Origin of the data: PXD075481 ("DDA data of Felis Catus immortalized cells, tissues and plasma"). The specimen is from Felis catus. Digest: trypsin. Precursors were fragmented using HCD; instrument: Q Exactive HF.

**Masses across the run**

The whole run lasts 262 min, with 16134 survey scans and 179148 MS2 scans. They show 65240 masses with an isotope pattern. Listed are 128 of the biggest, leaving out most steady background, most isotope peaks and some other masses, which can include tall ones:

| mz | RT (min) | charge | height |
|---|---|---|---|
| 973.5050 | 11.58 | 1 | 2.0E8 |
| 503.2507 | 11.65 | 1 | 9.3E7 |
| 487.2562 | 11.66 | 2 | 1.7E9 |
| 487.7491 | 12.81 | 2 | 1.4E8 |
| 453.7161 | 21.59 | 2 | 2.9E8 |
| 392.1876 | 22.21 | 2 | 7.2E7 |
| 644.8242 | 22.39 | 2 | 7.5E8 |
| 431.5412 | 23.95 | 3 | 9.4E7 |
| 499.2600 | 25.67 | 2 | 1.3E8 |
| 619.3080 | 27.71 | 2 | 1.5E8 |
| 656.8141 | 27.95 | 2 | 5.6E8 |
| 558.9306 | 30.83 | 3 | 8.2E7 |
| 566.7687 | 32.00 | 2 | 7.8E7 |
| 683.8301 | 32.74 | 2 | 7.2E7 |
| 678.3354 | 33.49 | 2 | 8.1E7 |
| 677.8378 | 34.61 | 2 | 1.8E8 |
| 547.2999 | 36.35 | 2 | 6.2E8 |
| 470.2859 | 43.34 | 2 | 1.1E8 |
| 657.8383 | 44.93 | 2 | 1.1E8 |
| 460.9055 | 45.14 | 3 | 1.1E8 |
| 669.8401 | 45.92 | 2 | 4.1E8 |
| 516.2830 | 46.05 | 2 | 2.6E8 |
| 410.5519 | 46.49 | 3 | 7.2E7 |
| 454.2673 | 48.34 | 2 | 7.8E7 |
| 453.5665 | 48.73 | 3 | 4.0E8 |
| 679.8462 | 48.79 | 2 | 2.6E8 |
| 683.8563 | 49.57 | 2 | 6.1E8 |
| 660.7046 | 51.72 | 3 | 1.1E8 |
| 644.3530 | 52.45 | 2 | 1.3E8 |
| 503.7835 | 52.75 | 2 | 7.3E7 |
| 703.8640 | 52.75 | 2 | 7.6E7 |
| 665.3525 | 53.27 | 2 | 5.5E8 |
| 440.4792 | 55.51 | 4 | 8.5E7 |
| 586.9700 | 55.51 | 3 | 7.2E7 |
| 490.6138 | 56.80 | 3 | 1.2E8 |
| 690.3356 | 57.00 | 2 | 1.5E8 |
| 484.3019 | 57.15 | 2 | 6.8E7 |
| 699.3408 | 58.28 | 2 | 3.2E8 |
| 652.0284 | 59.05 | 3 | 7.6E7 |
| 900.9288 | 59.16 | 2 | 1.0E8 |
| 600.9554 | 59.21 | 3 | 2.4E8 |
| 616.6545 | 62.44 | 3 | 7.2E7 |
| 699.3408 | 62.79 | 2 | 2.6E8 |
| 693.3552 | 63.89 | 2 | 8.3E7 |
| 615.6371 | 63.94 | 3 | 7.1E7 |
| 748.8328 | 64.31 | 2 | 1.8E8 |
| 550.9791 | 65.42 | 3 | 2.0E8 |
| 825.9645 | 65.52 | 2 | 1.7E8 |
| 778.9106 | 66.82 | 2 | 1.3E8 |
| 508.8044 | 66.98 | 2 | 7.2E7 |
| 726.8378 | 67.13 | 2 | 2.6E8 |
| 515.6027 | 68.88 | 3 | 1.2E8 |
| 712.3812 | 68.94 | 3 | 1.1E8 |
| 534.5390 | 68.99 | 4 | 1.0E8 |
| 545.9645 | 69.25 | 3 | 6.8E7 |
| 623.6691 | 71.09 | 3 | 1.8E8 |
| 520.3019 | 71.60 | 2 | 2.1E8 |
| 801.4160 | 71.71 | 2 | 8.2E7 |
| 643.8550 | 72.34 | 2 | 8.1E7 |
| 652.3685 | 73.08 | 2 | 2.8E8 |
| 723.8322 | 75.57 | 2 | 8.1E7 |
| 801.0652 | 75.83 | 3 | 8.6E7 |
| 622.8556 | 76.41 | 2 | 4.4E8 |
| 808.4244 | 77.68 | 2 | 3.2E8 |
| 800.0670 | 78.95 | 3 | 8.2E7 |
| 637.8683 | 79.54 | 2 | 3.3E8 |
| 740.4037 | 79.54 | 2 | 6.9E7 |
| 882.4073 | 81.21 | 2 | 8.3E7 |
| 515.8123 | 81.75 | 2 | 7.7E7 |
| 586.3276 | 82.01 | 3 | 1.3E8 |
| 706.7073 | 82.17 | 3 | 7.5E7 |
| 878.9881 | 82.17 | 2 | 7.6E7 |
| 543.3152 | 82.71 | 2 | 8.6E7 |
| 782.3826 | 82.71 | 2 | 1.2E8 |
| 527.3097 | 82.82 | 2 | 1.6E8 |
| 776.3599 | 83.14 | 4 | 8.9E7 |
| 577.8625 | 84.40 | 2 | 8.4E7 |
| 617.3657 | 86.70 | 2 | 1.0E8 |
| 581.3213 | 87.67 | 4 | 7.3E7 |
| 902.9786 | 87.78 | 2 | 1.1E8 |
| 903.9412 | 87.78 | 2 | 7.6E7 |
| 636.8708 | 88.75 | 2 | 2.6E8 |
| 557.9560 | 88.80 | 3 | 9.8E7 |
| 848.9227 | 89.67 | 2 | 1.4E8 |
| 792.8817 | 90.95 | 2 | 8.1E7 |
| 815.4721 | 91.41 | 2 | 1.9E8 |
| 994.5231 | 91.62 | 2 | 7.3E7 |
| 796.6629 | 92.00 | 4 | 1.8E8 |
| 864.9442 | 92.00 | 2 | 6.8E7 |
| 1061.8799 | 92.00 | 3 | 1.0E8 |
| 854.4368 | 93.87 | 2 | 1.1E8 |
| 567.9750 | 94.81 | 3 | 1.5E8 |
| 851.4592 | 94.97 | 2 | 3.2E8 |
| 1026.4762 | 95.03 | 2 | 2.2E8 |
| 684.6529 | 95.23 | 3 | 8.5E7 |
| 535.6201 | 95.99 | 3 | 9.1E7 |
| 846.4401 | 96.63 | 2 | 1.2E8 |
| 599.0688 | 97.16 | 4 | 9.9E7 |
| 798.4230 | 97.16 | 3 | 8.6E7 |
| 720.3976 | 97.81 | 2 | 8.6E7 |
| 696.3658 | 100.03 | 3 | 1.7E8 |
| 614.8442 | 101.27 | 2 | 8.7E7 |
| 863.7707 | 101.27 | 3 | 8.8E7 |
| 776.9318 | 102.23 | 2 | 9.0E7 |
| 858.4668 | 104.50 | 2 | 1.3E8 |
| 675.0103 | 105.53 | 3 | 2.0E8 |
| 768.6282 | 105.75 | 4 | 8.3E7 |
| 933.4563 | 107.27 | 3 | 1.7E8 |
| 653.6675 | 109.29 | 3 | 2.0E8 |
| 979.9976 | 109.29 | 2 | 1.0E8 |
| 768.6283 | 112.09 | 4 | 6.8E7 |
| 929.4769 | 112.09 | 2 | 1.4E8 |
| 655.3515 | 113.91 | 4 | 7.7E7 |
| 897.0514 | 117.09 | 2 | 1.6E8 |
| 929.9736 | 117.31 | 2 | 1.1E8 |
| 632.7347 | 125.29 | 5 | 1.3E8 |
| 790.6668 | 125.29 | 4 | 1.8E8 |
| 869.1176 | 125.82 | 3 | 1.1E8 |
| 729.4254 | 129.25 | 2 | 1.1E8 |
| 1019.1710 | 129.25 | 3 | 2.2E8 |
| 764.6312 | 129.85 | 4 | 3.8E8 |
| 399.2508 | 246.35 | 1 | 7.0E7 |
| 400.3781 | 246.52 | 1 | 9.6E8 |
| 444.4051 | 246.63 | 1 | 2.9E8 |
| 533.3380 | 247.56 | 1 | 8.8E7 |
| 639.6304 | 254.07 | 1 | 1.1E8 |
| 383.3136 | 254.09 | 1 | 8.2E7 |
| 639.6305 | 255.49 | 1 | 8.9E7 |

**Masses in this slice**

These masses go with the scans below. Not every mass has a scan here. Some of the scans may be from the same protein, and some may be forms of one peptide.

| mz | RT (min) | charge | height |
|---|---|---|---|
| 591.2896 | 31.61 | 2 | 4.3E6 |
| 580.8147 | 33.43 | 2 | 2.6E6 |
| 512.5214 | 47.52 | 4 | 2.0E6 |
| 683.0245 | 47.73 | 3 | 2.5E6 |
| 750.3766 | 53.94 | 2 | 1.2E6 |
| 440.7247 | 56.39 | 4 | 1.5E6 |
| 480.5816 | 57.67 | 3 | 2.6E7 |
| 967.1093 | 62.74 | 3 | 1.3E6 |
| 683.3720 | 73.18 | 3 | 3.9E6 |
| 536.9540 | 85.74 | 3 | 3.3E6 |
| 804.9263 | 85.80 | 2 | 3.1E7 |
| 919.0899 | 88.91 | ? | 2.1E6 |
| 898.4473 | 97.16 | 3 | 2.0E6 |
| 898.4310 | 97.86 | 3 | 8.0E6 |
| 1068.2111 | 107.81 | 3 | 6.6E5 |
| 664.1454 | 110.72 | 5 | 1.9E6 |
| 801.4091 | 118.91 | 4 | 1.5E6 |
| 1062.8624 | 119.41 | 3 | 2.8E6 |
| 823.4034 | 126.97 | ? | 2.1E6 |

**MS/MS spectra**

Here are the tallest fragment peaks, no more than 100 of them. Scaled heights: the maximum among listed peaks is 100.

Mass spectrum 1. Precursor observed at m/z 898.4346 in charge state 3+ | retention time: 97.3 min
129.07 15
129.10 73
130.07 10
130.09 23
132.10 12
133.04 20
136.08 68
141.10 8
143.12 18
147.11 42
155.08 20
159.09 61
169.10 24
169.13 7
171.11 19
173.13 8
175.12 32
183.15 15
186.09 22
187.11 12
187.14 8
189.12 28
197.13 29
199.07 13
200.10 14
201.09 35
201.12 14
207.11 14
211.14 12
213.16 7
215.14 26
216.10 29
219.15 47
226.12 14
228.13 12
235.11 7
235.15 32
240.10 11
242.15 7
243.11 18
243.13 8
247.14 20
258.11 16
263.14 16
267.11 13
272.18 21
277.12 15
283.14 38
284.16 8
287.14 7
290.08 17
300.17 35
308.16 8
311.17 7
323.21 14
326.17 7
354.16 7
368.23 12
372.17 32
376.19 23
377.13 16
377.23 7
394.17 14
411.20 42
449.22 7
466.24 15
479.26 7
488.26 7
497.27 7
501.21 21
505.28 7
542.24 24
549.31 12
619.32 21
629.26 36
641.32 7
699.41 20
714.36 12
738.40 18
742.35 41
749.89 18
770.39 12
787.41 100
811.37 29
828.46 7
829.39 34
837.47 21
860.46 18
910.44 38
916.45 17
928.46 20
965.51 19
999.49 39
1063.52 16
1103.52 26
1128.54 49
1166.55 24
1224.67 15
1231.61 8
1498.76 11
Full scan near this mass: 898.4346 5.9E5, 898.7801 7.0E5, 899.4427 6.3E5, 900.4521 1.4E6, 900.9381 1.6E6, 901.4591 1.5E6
Peptide call: YVWLVYEQNGPLKC[Carbamidomethyl]DEPILSNR (90%)
From: Phosphatidylethanolamine-binding protein 1 (PEBP1, A0ABI7Z938)
Peak labels: {"133.04": "immonium C(cam)", "136.08": "immonium Y", "159.09": "immonium W", "175.12": "y1", "235.15": "a2", "263.14": "b2", "376.19": "y3", "449.22": "b3", "699.41": "y6", "749.89": "y13²⁺", "787.41": "b13-NH3²⁺", "828.46": "y7", "1063.52": "b8-H2O", "1103.52": "y9", "1231.61": "y10", "1498.76": "y13"}

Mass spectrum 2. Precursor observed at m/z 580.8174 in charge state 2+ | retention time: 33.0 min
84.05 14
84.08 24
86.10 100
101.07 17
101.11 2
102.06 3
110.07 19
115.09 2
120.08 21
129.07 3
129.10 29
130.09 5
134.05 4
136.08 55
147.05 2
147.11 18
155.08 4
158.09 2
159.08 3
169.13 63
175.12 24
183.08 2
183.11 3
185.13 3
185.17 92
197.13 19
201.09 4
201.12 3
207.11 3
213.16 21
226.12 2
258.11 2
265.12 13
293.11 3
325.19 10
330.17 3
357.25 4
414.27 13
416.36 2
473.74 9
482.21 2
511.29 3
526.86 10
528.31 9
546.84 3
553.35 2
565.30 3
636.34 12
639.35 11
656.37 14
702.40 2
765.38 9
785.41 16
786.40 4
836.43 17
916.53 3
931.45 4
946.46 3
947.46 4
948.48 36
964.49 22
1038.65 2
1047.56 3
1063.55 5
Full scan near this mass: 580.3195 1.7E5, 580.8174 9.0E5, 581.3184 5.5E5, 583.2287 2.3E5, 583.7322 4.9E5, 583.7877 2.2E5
Peptide call: LVYEQNGPLK (99%)
From: Phosphatidylethanolamine-binding protein 1 (PEBP1, A0ABI7Z938)
Peak labels: {"84.05": "immonium E-H2O", "84.08": "immonium K-NH3", "86.10": "immonium L/I", "101.07": "immonium Q", "101.11": "immonium K", "102.06": "immonium E", "129.10": "y1-H2O", "130.09": "y1-NH3", "136.08": "immonium Y", "147.11": "y1", "155.08": "GP internal", "185.17": "a2", "213.16": "b2", "258.11": "EQ internal", "265.12": "YE-CO internal", "293.11": "YE internal", "357.25": "y3", "414.27": "y4", "511.29": "y5-NH3", "528.31": "y5", "639.35": "y6-NH3", "656.37": "y6", "785.41": "y7", "931.45": "y8-NH3", "948.48": "y8"}

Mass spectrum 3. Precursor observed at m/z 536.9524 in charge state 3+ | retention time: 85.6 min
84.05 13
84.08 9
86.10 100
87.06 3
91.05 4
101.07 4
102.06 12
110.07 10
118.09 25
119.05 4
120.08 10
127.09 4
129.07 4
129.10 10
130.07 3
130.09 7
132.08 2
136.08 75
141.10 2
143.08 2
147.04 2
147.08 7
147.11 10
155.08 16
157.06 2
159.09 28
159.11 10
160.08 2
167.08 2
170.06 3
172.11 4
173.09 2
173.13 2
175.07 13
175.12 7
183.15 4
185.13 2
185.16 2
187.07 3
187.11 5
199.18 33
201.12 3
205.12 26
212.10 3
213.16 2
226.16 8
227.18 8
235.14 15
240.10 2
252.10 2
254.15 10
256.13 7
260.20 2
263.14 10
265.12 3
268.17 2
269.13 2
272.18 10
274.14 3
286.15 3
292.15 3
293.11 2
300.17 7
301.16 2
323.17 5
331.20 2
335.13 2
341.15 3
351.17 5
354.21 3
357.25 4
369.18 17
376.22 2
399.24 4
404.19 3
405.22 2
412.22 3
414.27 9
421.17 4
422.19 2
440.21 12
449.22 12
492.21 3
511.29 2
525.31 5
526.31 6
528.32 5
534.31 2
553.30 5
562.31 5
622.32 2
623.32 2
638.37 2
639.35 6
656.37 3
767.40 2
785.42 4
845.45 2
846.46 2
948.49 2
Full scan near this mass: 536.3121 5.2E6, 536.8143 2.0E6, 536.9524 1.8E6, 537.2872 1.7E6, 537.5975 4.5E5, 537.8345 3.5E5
Against scan 2, the neutral mass is about 448.22 Da heavier. Recurring here: scan 2's y1, y3, y4, y5, y6, y7 and y8.
Peptide call: YVWLVYEQNGPLK (99%)
From: Phosphatidylethanolamine-binding protein 1 (PEBP1, A0ABI7Z938)
Peak labels: {"84.05": "immonium E-H2O", "84.08": "immonium K-NH3", "86.10": "immonium L/I", "87.06": "immonium N", "101.07": "immonium Q", "102.06": "immonium E", "127.09": "GP-CO internal", "129.10": "y1-H2O", "130.09": "y1-NH3", "136.08": "immonium Y", "147.11": "y1", "155.08": "GP internal", "159.09": "immonium W", "185.16": "LV-CO internal", "213.16": "LV internal", "235.14": "a2", "260.20": "y2", "263.14": "b2", "265.12": "YE-CO internal", "268.17": "GPL internal", "269.13": "NGP internal", "272.18": "WL-CO internal", "286.15": "VW internal", "293.11": "YE internal", "300.17": "WL internal", "357.25": "y3", "376.22": "LVY internal", "399.24": "VWL internal", "414.27": "y4", "421.17": "YEQ internal", "449.22": "b3", "511.29": "y5-NH3", "528.32": "y5", "534.31": "a4", "562.31": "b4", "639.35": "y6-NH3", "656.37": "y6", "767.40": "y7-H2O", "785.42": "y7", "948.49": "y8"}

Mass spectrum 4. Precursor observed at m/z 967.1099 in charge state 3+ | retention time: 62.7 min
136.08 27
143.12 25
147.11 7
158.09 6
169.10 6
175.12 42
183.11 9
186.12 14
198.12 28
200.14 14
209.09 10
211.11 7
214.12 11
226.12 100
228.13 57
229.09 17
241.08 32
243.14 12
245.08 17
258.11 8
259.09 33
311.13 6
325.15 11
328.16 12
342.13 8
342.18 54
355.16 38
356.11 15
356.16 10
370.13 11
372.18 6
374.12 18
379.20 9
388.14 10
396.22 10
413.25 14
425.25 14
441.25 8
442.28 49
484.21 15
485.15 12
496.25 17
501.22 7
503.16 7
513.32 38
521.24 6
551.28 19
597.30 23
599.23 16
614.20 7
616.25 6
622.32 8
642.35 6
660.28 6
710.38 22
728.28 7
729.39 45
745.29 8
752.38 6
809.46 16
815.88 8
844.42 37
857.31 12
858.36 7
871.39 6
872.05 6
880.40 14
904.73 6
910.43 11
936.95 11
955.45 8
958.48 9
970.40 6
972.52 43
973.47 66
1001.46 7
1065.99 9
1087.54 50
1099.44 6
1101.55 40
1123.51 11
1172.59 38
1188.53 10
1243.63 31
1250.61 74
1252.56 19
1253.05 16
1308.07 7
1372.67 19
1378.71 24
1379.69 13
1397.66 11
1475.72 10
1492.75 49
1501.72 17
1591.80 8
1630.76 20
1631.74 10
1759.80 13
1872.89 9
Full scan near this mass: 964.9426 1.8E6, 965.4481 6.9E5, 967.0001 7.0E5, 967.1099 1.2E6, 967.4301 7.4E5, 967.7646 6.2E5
Peptide call: GLPQEEDEELEEEEAAKEDSEAPGIR (99%)
From: PWWP domain-containing protein (HDGF, A0ABI7X5Q9)
Peak labels: {"143.12": "a2", "158.09": "y1-NH3", "175.12": "y1", "226.12": "APG internal", "355.16": "PQE internal", "356.11": "EED-H2O internal", "370.13": "EEE-H2O internal", "372.18": "EEL internal", "374.12": "EED internal", "379.20": "b4-NH3", "388.14": "EEE internal", "396.22": "b4", "425.25": "y4-NH3", "442.28": "y4", "501.22": "EELE internal", "503.16": "EEDE internal", "513.32": "y5", "551.28": "y10²⁺", "599.23": "PQEED internal", "622.32": "y12²⁺", "728.28": "PQEEDE internal", "729.39": "y7", "815.88": "y15²⁺", "844.42": "y8", "871.39": "y16-H2O²⁺", "880.40": "y16²⁺", "936.95": "y17²⁺", "955.45": "y9-H2O", "973.47": "y9", "1001.46": "y18²⁺", "1065.99": "y19²⁺", "1101.55": "y10", "1123.51": "y20²⁺", "1172.59": "y11", "1243.63": "y12", "1308.07": "y23-NH3²⁺", "1372.67": "y13", "1501.72": "y14", "1630.76": "y15", "1759.80": "y16", "1872.89": "y17"}

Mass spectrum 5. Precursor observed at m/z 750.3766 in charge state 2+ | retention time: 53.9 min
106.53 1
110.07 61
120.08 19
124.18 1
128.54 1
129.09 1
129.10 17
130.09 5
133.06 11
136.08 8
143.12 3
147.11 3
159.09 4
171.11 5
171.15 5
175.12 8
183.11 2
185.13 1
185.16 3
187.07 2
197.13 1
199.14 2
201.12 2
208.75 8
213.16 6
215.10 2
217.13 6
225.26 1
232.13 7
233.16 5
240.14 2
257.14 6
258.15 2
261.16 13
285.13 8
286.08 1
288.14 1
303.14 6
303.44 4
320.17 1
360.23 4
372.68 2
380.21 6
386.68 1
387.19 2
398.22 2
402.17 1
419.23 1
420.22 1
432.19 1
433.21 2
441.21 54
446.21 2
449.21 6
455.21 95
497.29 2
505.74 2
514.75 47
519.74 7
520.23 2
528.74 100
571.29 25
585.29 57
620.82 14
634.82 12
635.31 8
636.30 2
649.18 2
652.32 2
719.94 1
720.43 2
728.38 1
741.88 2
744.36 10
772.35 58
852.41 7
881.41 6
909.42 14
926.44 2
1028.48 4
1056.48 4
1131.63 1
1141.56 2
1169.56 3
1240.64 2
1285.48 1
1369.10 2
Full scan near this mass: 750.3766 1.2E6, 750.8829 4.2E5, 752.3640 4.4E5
Peptide call: YREWHHFLVVN (99%)
From: Phosphatidylethanolamine-binding protein 1 (PEBP1, A0ABI7Z938)
Peak labels: {"110.07": "immonium H", "120.08": "immonium F", "133.06": "y1", "136.08": "immonium Y", "159.09": "immonium W", "171.15": "VV-CO internal", "185.16": "LV-CO internal", "199.14": "VV internal", "213.16": "LV internal", "215.10": "y2-NH3", "232.13": "y2", "233.16": "FL-CO internal", "257.14": "HF-CO internal", "261.16": "FL internal", "285.13": "HF internal", "303.14": "b2-NH3", "320.17": "b2", "360.23": "FLV internal", "386.68": "b5²⁺", "449.21": "b3", "455.21": "b6²⁺", "497.29": "HFLV internal", "519.74": "b7-H2O²⁺", "520.23": "b7-NH3²⁺", "528.74": "b7²⁺", "585.29": "b8²⁺", "634.82": "b9²⁺", "744.36": "a5", "772.35": "b5", "909.42": "b6", "1028.48": "a7", "1056.48": "b7", "1169.56": "b8"}

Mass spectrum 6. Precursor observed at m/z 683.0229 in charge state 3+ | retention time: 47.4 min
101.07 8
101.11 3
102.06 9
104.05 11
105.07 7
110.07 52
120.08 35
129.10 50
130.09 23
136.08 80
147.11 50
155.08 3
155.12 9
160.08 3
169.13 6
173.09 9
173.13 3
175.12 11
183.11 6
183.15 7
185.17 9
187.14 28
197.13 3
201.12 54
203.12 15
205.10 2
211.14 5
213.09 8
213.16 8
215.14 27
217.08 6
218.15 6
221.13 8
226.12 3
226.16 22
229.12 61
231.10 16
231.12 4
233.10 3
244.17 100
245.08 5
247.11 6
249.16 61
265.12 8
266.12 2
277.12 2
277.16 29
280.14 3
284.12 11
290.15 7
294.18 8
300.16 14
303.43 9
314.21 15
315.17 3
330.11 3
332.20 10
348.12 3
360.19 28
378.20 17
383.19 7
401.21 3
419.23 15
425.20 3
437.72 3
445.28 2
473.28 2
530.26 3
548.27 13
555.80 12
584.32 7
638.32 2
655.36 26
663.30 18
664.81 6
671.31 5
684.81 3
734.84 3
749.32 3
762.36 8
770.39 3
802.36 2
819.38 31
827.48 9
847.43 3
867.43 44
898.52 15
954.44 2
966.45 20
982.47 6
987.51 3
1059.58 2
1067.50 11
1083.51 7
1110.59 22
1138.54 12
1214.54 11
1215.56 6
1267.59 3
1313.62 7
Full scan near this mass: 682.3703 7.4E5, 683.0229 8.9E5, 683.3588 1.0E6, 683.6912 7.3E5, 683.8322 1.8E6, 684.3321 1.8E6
Peptide call: LYTLVMTDPDAPSRKDPK (90%)
From: Phosphatidylethanolamine-binding protein 1 (PEBP1, A0ABI7Z938)
Peak labels: {"101.11": "immonium K", "104.05": "immonium M", "129.10": "y1-H2O", "130.09": "y1-NH3", "136.08": "immonium Y", "147.11": "y1", "226.16": "y2-H2O", "244.17": "y2", "249.16": "a2", "277.16": "b2", "284.12": "PDA internal", "314.21": "TLV internal", "330.11": "MTD-H2O internal", "348.12": "MTD internal", "360.19": "b3-H2O", "378.20": "b3", "473.28": "b4-H2O", "555.80": "y10²⁺", "584.32": "PSRKD internal", "827.48": "y7", "898.52": "y8", "1110.59": "y10"}

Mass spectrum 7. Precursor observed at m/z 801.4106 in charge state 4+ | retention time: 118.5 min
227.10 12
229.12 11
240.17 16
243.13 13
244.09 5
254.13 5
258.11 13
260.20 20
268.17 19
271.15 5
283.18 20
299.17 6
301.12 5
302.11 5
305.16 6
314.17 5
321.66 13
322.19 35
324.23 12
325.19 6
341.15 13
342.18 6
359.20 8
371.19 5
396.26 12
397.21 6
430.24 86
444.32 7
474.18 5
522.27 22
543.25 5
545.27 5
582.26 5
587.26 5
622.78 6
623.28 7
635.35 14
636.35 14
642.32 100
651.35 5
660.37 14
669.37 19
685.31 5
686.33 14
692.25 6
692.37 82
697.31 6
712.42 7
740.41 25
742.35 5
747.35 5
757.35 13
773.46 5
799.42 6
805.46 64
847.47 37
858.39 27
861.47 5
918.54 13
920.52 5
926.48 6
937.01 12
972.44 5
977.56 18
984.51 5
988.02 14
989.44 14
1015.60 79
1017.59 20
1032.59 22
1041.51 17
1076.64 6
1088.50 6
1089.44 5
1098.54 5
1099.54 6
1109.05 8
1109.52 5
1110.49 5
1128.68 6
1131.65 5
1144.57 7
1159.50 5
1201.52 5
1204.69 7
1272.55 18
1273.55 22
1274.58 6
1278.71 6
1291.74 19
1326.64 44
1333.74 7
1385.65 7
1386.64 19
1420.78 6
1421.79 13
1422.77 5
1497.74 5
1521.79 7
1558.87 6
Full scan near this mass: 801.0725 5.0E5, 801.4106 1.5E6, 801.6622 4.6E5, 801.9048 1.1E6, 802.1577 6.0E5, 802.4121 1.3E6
Peptide call: NRPTSIAWDGLDPGKLYTLVM[Oxidation]TDPDAPSR (75%); alternatively NRPTSIAWDGLDP[Oxidation]GKLYTLVMTDPDAPSR (25%)
These differ only in where the modification sits.
From: Phosphatidylethanolamine-binding protein 1 (PEBP1, A0ABI7Z938)
Peak labels for the leading candidate: {"254.13": "b2-NH3", "271.15": "b2", "283.18": "PGK internal", "321.66": "y6²⁺", "342.18": "y3-NH3", "359.20": "y3", "396.26": "PGKL internal", "430.24": "y4", "545.27": "y5", "642.32": "y6", "660.37": "PGKLYT internal", "669.37": "b6", "740.41": "b7", "757.35": "y7", "858.39": "y8", "926.48": "b8", "984.51": "b18-H2O²⁺", "1041.51": "b9", "1098.54": "b10", "1099.54": "b10 iso1", "1326.64": "b12"}

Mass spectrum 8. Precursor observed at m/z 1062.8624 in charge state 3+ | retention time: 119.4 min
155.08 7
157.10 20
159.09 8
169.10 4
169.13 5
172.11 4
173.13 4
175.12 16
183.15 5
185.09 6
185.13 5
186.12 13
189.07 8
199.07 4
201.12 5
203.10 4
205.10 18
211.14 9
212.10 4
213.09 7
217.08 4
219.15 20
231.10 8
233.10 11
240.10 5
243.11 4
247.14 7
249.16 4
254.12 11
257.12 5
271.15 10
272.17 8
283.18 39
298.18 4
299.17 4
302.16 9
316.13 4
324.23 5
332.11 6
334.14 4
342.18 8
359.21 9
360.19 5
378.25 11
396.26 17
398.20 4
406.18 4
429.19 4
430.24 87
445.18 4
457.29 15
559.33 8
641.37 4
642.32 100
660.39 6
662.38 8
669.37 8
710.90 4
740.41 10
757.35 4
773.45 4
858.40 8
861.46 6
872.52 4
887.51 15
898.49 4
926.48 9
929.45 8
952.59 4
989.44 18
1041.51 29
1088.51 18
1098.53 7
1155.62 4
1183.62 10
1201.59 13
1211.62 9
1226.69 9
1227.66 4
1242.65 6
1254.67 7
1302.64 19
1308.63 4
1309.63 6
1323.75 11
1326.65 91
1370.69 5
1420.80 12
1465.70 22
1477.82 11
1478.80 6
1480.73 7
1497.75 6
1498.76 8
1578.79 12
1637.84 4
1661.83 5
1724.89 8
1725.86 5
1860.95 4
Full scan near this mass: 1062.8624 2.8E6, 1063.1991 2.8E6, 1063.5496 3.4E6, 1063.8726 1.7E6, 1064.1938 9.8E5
Peptide call: NRPTSIAWDGLDPGKLYTLVMTDPDAPSR (99%)
From: Phosphatidylethanolamine-binding protein 1 (PEBP1, A0ABI7Z938)
Peak labels: {"155.08": "PG internal", "157.10": "PS-CO internal", "159.09": "immonium W", "169.10": "AP internal", "173.13": "SI-CO internal", "175.12": "y1", "185.09": "PS internal", "185.13": "IA internal", "186.12": "GK internal", "199.07": "TD-H2O internal", "201.12": "SI internal", "205.10": "MT-CO internal", "213.09": "DP internal", "217.08": "TD internal", "233.10": "MT internal", "254.12": "b2-NH3", "271.15": "b2", "283.18": "PGK internal", "342.18": "y3-NH3", "359.21": "y3", "396.26": "PGKL internal", "398.20": "DPGK internal", "430.24": "y4", "559.33": "PGKLY internal", "641.37": "a6", "642.32": "y6", "669.37": "b6", "740.41": "b7", "757.35": "y7", "858.40": "y8", "861.46": "b16²⁺", "898.49": "a8", "926.48": "b8", "989.44": "y9", "1041.51": "b9", "1088.51": "y10", "1098.53": "b10", "1183.62": "a11", "1201.59": "y11", "1211.62": "b11", "1302.64": "y12", "1308.63": "b12-H2O", "1309.63": "b12-H2O iso1", "1326.65": "b12", "1465.70": "y13", "1480.73": "b14", "1497.75": "b28-H2O²⁺", "1578.79": "y14", "1860.95": "y17"}
Likely co-fragmented peptide: FVDTDIWNQYLEYQQSLINENDGKPR, charge 3, m/z 1062.52; its peaks: b2 247.14, y2 272.17, y4 457.29, y8 929.45, y10 1155.62, y11 1242.65, y13 1498.76, y14 1661.83

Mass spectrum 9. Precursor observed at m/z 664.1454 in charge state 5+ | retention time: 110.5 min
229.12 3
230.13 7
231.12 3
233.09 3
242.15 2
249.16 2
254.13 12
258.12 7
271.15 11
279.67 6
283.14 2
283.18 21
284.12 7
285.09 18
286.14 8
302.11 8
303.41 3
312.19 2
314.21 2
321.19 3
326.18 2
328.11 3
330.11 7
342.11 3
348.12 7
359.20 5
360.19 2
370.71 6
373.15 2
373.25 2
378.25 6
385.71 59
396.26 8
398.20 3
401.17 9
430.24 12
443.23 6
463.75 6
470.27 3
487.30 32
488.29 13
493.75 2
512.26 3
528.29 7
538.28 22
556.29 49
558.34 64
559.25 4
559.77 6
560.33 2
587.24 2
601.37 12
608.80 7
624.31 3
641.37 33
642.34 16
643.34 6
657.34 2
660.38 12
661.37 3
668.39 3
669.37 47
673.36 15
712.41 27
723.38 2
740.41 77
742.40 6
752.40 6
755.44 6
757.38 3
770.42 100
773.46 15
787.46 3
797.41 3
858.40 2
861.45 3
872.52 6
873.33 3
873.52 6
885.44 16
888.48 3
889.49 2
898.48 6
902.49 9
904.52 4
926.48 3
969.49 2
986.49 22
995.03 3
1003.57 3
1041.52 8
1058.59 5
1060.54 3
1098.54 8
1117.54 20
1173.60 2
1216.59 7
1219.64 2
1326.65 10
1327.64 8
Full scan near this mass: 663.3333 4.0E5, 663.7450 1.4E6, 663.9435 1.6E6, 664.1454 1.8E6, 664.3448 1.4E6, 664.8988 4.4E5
Peptide call: NRPTSIAWDGLDPGKLYTLVMTDPDAPSRK via the M+2 peak (99%)
From: Phosphatidylethanolamine-binding protein 1 (PEBP1, A0ABI7Z938)
Peak labels: {"229.12": "LD internal", "230.13": "AW-CO internal", "231.12": "VM internal", "233.09": "MT internal", "254.13": "b2-NH3", "258.12": "AW internal", "271.15": "b2", "279.67": "y5²⁺", "283.18": "PGK internal", "284.12": "PDA internal", "286.14": "PTS internal", "302.11": "WD internal", "314.21": "TLV internal", "326.18": "b6-H2O²⁺", "328.11": "DPD internal", "330.11": "MTD-H2O internal", "348.12": "MTD internal", "370.71": "b7²⁺", "373.15": "AWD internal", "385.71": "y7²⁺", "396.26": "PGKL internal", "398.20": "DPGK internal", "401.17": "DGLD internal", "443.23": "y8²⁺", "463.75": "b8²⁺", "470.27": "y4-NH3", "487.30": "y4", "493.75": "y9²⁺", "512.26": "b9-H2O²⁺", "528.29": "a5", "538.28": "b5-H2O", "556.29": "b5", "558.34": "y5", "608.80": "y11²⁺", "624.31": "PDAPSR internal", "641.37": "a6", "660.38": "PGKLYT internal", "669.37": "b6", "673.36": "y6", "712.41": "a7", "723.38": "b7-NH3", "740.41": "b7", "752.40": "y7-H2O", "770.42": "y7", "861.45": "b16²⁺", "885.44": "y8", "926.48": "b8", "986.49": "y9", "995.03": "y18²⁺", "1041.52": "b9", "1098.54": "b10", "1117.54": "y10", "1216.59": "y11", "1326.65": "b12"}

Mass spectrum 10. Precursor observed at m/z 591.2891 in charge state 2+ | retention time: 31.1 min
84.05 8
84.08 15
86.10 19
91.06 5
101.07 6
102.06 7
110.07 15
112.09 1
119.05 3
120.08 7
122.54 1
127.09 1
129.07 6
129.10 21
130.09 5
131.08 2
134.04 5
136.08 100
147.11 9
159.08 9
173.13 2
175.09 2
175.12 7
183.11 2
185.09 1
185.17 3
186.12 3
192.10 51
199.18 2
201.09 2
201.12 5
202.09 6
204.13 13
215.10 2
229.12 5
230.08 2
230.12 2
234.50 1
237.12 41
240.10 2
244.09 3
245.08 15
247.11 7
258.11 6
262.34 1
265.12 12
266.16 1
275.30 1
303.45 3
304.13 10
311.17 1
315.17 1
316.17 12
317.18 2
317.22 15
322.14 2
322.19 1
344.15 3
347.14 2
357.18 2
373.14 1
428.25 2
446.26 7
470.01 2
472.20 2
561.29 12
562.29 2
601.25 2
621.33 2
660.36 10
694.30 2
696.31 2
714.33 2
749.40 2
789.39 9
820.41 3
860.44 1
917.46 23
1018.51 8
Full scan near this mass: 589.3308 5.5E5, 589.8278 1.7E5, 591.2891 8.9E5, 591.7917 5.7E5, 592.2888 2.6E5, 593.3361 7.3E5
Peptide call: YTGAEVDELGK (99%)
From: Phosphatidylethanolamine-binding protein 1 (PEBP1, A0ABI7Z938)
Peak labels: {"84.05": "immonium E-H2O", "84.08": "immonium K-NH3", "86.10": "immonium L/I", "101.07": "GA-CO internal", "102.06": "immonium E", "129.07": "GA internal", "129.10": "y1-H2O", "130.09": "y1-NH3", "131.08": "TG-CO internal", "136.08": "immonium Y", "147.11": "y1", "159.08": "TG internal", "186.12": "y2-H2O", "201.09": "AE internal", "201.12": "EV-CO internal", "204.13": "y2", "215.10": "VD internal", "229.12": "EV internal", "230.12": "TGA internal", "237.12": "a2", "240.10": "GAE-H2O internal", "245.08": "DE internal", "247.11": "b2-H2O", "258.11": "GAE internal", "265.12": "b2", "304.13": "b3-H2O", "317.22": "y3", "322.14": "b3", "344.15": "EVD internal", "357.18": "GAEV internal", "428.25": "y4-H2O", "446.26": "y4", "561.29": "y5", "660.36": "y6", "789.39": "y7", "860.44": "y8", "917.46": "y9", "1018.51": "y10"}

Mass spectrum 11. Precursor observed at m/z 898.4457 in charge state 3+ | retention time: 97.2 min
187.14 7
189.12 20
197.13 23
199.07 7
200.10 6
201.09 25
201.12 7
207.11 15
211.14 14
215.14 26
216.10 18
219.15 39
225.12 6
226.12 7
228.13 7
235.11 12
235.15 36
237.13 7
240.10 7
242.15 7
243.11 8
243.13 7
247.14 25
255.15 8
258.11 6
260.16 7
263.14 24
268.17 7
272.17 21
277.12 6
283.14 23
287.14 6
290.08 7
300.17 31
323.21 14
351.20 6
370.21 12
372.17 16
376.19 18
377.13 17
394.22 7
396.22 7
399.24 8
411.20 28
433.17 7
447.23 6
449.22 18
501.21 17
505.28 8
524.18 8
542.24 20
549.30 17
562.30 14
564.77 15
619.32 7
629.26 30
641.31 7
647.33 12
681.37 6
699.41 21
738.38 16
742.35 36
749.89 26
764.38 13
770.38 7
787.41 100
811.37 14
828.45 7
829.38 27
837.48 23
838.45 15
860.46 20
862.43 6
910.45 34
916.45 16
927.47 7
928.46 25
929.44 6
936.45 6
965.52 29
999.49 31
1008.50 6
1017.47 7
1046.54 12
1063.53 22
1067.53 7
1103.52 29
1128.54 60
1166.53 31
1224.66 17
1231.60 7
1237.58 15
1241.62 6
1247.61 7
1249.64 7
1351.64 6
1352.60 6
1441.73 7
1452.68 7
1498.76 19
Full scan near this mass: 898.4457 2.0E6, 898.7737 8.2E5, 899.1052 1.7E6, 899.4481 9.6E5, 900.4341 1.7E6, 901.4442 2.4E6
Same precursor as scan 1 and at about the same time. Recurring here: scan 1's b3, y3, y6, y7, y9, y10, y13 and y13²⁺.
Peptide call: YVWLVYEQNGPLKC[Carbamidomethyl]DEPILSNR (90%)
From: Phosphatidylethanolamine-binding protein 1 (PEBP1, A0ABI7Z938)
Peak labels: {"235.15": "a2", "263.14": "b2", "268.17": "GPL internal", "376.19": "y3", "399.24": "VWL internal", "449.22": "b3", "562.30": "b4", "699.41": "y6", "749.89": "y13²⁺", "787.41": "b13-NH3²⁺", "828.45": "y7", "862.43": "y15-NH3²⁺", "1008.50": "y17-NH3²⁺", "1063.53": "b8-H2O", "1103.52": "y9", "1231.60": "y10", "1441.73": "y12", "1498.76": "y13"}

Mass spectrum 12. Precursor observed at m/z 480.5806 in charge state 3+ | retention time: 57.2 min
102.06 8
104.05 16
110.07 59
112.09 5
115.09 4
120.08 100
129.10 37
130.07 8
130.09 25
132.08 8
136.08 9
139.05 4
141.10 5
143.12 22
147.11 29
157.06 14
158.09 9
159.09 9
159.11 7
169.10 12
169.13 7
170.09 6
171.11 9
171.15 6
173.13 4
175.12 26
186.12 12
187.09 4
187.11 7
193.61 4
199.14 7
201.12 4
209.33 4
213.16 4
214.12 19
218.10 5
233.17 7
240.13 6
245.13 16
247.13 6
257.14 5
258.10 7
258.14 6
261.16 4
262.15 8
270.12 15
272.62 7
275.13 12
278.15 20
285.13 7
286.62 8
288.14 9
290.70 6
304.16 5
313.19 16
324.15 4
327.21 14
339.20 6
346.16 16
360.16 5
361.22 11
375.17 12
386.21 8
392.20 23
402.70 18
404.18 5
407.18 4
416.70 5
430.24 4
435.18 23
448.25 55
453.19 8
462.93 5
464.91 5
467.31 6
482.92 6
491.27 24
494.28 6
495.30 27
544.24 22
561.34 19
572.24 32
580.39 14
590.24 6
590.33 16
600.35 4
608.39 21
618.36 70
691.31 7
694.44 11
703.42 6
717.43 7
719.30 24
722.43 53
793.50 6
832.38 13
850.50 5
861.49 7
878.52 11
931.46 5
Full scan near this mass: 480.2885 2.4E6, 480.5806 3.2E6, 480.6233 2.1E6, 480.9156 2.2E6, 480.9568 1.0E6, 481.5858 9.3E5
Peptide call: EWHHFLVVNMK (99%)
From: Phosphatidylethanolamine-binding protein 1 (PEBP1, A0ABI7Z938)
Peak labels: {"102.06": "a1", "104.05": "immonium M", "110.07": "immonium H", "120.08": "immonium F", "129.10": "y1-H2O", "130.09": "y1-NH3", "147.11": "y1", "159.09": "immonium W", "218.10": "b3-H2O²⁺", "278.15": "y2", "286.62": "b4-H2O²⁺", "288.14": "a2", "313.19": "VVN internal", "360.16": "b5-H2O²⁺", "375.17": "y3-NH3", "392.20": "y3", "416.70": "b6-H2O²⁺", "435.18": "b3-H2O", "453.19": "b3", "491.27": "y4", "494.28": "y8²⁺", "572.24": "b4-H2O", "590.24": "b4", "590.33": "y5", "703.42": "y6", "719.30": "b5-H2O", "832.38": "b6-H2O", "931.46": "b7-H2O"}

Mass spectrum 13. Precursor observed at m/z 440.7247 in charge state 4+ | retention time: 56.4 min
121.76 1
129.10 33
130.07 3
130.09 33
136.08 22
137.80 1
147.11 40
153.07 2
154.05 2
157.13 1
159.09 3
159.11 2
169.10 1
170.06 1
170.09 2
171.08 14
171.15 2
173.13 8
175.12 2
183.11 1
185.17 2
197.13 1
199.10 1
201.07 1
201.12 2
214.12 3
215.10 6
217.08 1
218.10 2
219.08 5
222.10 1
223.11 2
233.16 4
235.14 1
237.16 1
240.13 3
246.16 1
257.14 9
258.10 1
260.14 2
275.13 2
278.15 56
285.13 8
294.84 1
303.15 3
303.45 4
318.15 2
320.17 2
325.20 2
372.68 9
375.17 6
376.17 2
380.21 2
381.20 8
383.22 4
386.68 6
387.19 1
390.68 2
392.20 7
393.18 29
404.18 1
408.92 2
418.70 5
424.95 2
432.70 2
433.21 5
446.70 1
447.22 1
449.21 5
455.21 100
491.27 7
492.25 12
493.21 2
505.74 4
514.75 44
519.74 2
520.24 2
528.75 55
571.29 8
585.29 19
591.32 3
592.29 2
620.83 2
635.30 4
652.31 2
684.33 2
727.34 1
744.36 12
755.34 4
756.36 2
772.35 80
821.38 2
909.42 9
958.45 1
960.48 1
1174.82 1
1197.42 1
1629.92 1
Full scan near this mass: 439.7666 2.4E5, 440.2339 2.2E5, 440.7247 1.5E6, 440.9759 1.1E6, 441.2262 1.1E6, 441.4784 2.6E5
Compared with scan 5, the neutral mass is about 260.13 Da heavier. Shared peaks include that scan's b2, b3, b5, b5²⁺, b6, b6²⁺, b7²⁺ and b8²⁺. Shifted by that mass: scan 5's y2 to 492.25 (y4 here).
Peptide call: YREWHHFLVVN[Deamidated]MK (98%)
From: Phosphatidylethanolamine-binding protein 1 (PEBP1, A0ABI7Z938)
Peak labels: {"129.10": "y1-H2O", "130.09": "y1-NH3", "136.08": "immonium Y", "147.11": "y1", "159.09": "immonium W", "215.10": "VN[Deamidated] internal", "257.14": "HF-CO internal", "260.14": "y2-H2O", "275.13": "HH internal", "278.15": "y2", "285.13": "HF internal", "303.15": "b2-NH3", "318.15": "b4²⁺", "320.17": "b2", "375.17": "y3-H2O", "386.68": "b5²⁺", "393.18": "y3", "449.21": "b3", "455.21": "b6²⁺", "492.25": "y4", "519.74": "b7-H2O²⁺", "528.75": "b7²⁺", "585.29": "b8²⁺", "591.32": "y5", "635.30": "b4", "744.36": "a5", "772.35": "b5", "909.42": "b6"}

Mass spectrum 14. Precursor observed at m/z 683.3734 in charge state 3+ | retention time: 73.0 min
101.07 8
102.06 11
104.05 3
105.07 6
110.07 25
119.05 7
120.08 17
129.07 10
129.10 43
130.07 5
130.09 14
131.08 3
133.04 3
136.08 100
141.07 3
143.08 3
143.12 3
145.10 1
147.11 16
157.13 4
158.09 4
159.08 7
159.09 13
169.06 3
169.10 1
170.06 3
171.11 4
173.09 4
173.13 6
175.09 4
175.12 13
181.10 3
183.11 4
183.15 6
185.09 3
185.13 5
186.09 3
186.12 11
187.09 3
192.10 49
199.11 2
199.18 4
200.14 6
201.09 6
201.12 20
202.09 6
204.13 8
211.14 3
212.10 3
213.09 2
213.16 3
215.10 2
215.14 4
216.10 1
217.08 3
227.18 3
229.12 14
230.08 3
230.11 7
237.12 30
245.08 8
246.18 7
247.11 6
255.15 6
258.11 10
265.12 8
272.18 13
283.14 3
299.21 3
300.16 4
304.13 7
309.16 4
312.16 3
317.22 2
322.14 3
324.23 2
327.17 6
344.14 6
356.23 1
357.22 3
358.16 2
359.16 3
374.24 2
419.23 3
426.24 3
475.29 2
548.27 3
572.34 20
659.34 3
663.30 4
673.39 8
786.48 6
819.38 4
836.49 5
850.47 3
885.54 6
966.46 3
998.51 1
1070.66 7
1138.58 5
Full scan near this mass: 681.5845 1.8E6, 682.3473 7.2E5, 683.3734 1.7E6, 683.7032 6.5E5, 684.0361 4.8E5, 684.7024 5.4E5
Compared with scan 10, the neutral mass is about 866.53 Da heavier. Recurring here: that scan's b2, b3 and y1. Shifted by that mass: scan 10's y2 to 1070.66 (y10 here).
Peptide call: YTGAEVDELGKVLTPTQVK (99%)
From: Phosphatidylethanolamine-binding protein 1 (PEBP1, A0ABI7Z938)
Peak labels: {"101.07": "immonium Q", "102.06": "immonium E", "129.10": "y1-H2O", "130.09": "y1-NH3", "136.08": "immonium Y", "147.11": "y1", "212.10": "TGA-H2O internal", "230.11": "TGA internal", "237.12": "a2", "246.18": "y2", "247.11": "b2-H2O", "258.11": "GAE internal", "265.12": "b2", "299.21": "LGK internal", "304.13": "b3-H2O", "309.16": "PTQ-H2O internal", "322.14": "b3", "327.17": "PTQ internal", "344.14": "EVD internal", "356.23": "y3-H2O", "357.22": "y3-NH3", "358.16": "DEL internal", "359.16": "TGAE internal", "374.24": "y3", "426.24": "PTQV internal", "475.29": "y4", "572.34": "y5", "673.39": "y6", "786.48": "y7", "885.54": "y8", "1070.66": "y10"}

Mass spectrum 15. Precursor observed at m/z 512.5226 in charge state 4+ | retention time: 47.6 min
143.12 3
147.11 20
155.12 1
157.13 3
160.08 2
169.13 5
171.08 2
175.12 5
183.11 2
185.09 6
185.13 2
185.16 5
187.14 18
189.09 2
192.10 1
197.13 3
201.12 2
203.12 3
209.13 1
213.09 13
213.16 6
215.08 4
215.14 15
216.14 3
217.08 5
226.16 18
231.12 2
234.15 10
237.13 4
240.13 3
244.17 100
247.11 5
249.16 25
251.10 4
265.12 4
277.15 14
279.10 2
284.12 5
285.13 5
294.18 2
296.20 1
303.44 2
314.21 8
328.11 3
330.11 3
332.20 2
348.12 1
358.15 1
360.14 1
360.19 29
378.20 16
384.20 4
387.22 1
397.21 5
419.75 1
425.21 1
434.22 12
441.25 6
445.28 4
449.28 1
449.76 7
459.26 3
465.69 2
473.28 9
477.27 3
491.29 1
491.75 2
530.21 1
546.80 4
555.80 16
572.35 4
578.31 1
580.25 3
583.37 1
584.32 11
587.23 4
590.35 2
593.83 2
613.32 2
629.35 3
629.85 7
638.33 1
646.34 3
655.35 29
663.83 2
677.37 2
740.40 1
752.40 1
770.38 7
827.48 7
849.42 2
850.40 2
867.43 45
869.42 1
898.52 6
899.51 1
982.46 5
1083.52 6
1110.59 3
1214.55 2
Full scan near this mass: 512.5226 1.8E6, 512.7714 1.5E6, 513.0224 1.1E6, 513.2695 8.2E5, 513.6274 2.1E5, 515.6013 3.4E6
Same neutral mass as scan 6, at another charge and at about the same time. Shared peaks include scan 6's b2, b3, y1, y2, y7, y8, y10 and y10²⁺.
Peptide call: LYTLVMTDPDAPSRKDPK (99%)
From: Phosphatidylethanolamine-binding protein 1 (PEBP1, A0ABI7Z938)
Peak labels: {"147.11": "y1", "185.09": "PS internal", "185.16": "LV-CO internal", "187.14": "TL-CO internal", "189.09": "TD-CO internal", "197.13": "TL-H2O internal", "203.12": "VM-CO internal", "213.09": "DP internal", "213.16": "LV internal", "215.14": "TL internal", "217.08": "TD internal", "226.16": "y2-H2O", "231.12": "VM internal", "244.17": "y2", "247.11": "YT-H2O internal", "249.16": "a2", "265.12": "YT internal", "277.15": "b2", "284.12": "PDA internal", "296.20": "TLV-H2O internal", "314.21": "TLV internal", "328.11": "DPD internal", "330.11": "MTD-H2O internal", "348.12": "MTD internal", "360.19": "b3-H2O", "378.20": "b3", "441.25": "y8-NH3²⁺", "449.76": "y8²⁺", "473.28": "b4-H2O", "491.29": "b4", "546.80": "y10-H2O²⁺", "555.80": "y10²⁺", "572.35": "b5-H2O", "584.32": "PSRKD internal", "590.35": "b5", "613.32": "y11²⁺", "663.83": "y12²⁺", "770.38": "y14-NH3²⁺", "827.48": "y7", "898.52": "y8", "1110.59": "y10"}

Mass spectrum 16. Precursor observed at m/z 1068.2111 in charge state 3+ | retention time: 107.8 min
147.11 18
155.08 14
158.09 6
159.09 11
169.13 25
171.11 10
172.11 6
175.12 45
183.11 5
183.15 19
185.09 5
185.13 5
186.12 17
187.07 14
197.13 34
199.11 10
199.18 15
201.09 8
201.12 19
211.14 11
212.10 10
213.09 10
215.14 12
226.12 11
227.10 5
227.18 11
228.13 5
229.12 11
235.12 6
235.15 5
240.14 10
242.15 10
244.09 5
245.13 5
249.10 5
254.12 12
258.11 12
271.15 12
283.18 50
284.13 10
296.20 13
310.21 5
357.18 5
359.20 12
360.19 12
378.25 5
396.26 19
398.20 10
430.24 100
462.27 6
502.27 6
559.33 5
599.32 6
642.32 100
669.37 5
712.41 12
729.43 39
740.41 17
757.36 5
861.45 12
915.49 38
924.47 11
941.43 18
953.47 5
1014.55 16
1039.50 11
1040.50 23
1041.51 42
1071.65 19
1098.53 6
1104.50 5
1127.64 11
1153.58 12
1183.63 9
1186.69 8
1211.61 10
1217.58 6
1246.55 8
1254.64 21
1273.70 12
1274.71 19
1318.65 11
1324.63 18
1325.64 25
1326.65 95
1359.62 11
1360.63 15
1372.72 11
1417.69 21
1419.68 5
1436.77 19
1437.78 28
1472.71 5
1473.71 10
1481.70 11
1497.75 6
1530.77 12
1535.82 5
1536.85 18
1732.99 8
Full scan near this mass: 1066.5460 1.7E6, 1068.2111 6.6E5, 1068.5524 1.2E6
Compared with scan 8, this peptide measures about 16.05 Da heavier. The peaks in common include that scan's b11, b12, b16²⁺, y1, y3, y4, y6 and y7.
Peptide call: NRPTSIAWDGLDPGKLYTLVM[Oxidation]TDPDAPSR (99%)
From: Phosphatidylethanolamine-binding protein 1 (PEBP1, A0ABI7Z938)
Peak labels: {"158.09": "y1-NH3", "159.09": "immonium W", "175.12": "y1", "245.13": "y2-NH3", "254.12": "b2-NH3", "271.15": "b2", "283.18": "PGK internal", "284.13": "PDA internal", "359.20": "y3", "360.19": "LVM[Oxidation] internal", "396.26": "PGKL internal", "398.20": "DPGK internal", "430.24": "y4", "559.33": "PGKLY internal", "642.32": "y6", "669.37": "b6", "712.41": "a7", "740.41": "b7", "757.36": "y7", "861.45": "b16²⁺", "1040.50": "y10-CH4SO", "1041.51": "b9", "1098.53": "b10", "1104.50": "y10", "1153.58": "y11-CH4SO", "1183.63": "a11", "1211.61": "b11", "1217.58": "y11", "1254.64": "y12-CH4SO", "1326.65": "b12", "1417.69": "y13-CH4SO", "1481.70": "y13"}

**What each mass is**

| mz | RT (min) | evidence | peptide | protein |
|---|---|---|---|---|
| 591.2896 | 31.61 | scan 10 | YTGAEVDELGK | PEBP1 |
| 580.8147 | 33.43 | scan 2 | LVYEQNGPLK | PEBP1 |
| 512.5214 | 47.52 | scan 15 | LYTLVMTDPDAPSRKDPK | PEBP1 |
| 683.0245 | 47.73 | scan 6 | LYTLVMTDPDAPSRKDPK | PEBP1 |
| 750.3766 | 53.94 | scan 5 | YREWHHFLVVN | PEBP1 |
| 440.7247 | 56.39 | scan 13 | YREWHHFLVVN[Deamidated]MK | PEBP1 |
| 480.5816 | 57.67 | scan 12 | EWHHFLVVNMK | PEBP1 |
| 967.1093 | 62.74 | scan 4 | GLPQEEDEELEEEEAAKEDSEAPGIR | HDGF |
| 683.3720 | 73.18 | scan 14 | YTGAEVDELGKVLTPTQVK | PEBP1 |
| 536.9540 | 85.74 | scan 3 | YVWLVYEQNGPLK | PEBP1 |
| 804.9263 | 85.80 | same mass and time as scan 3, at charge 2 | YVWLVYEQNGPLK | PEBP1 |
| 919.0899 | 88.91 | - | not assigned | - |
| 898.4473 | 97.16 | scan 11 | YVWLVYEQNGPLKC[Carbamidomethyl]DEPILSNR | PEBP1 |
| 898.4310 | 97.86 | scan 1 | YVWLVYEQNGPLKC[Carbamidomethyl]DEPILSNR | PEBP1 |
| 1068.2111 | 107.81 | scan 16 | NRPTSIAWDGLDPGKLYTLVM[Oxidation]TDPDAPSR | PEBP1 |
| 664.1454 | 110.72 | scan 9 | NRPTSIAWDGLDPGKLYTLVMTDPDAPSRK via the M+2 peak | PEBP1 |
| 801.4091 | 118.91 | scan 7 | NRPTSIAWDGLDPGKLYTLVM[Oxidation]TDPDAPSR (site uncertain) | PEBP1 |
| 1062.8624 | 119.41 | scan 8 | NRPTSIAWDGLDPGKLYTLVMTDPDAPSR | PEBP1 |
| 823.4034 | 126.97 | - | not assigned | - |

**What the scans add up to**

- Scans 1, 2, 3, 5, 6, 7, 8, 9, 10, 11, 12, 13, 14, 15 and 16: 11 peptides of Phosphatidylethanolamine-binding protein 1 (PEBP1, A0ABI7Z938). These scans cover residues 72-136 and 163-184 of its 230 residues.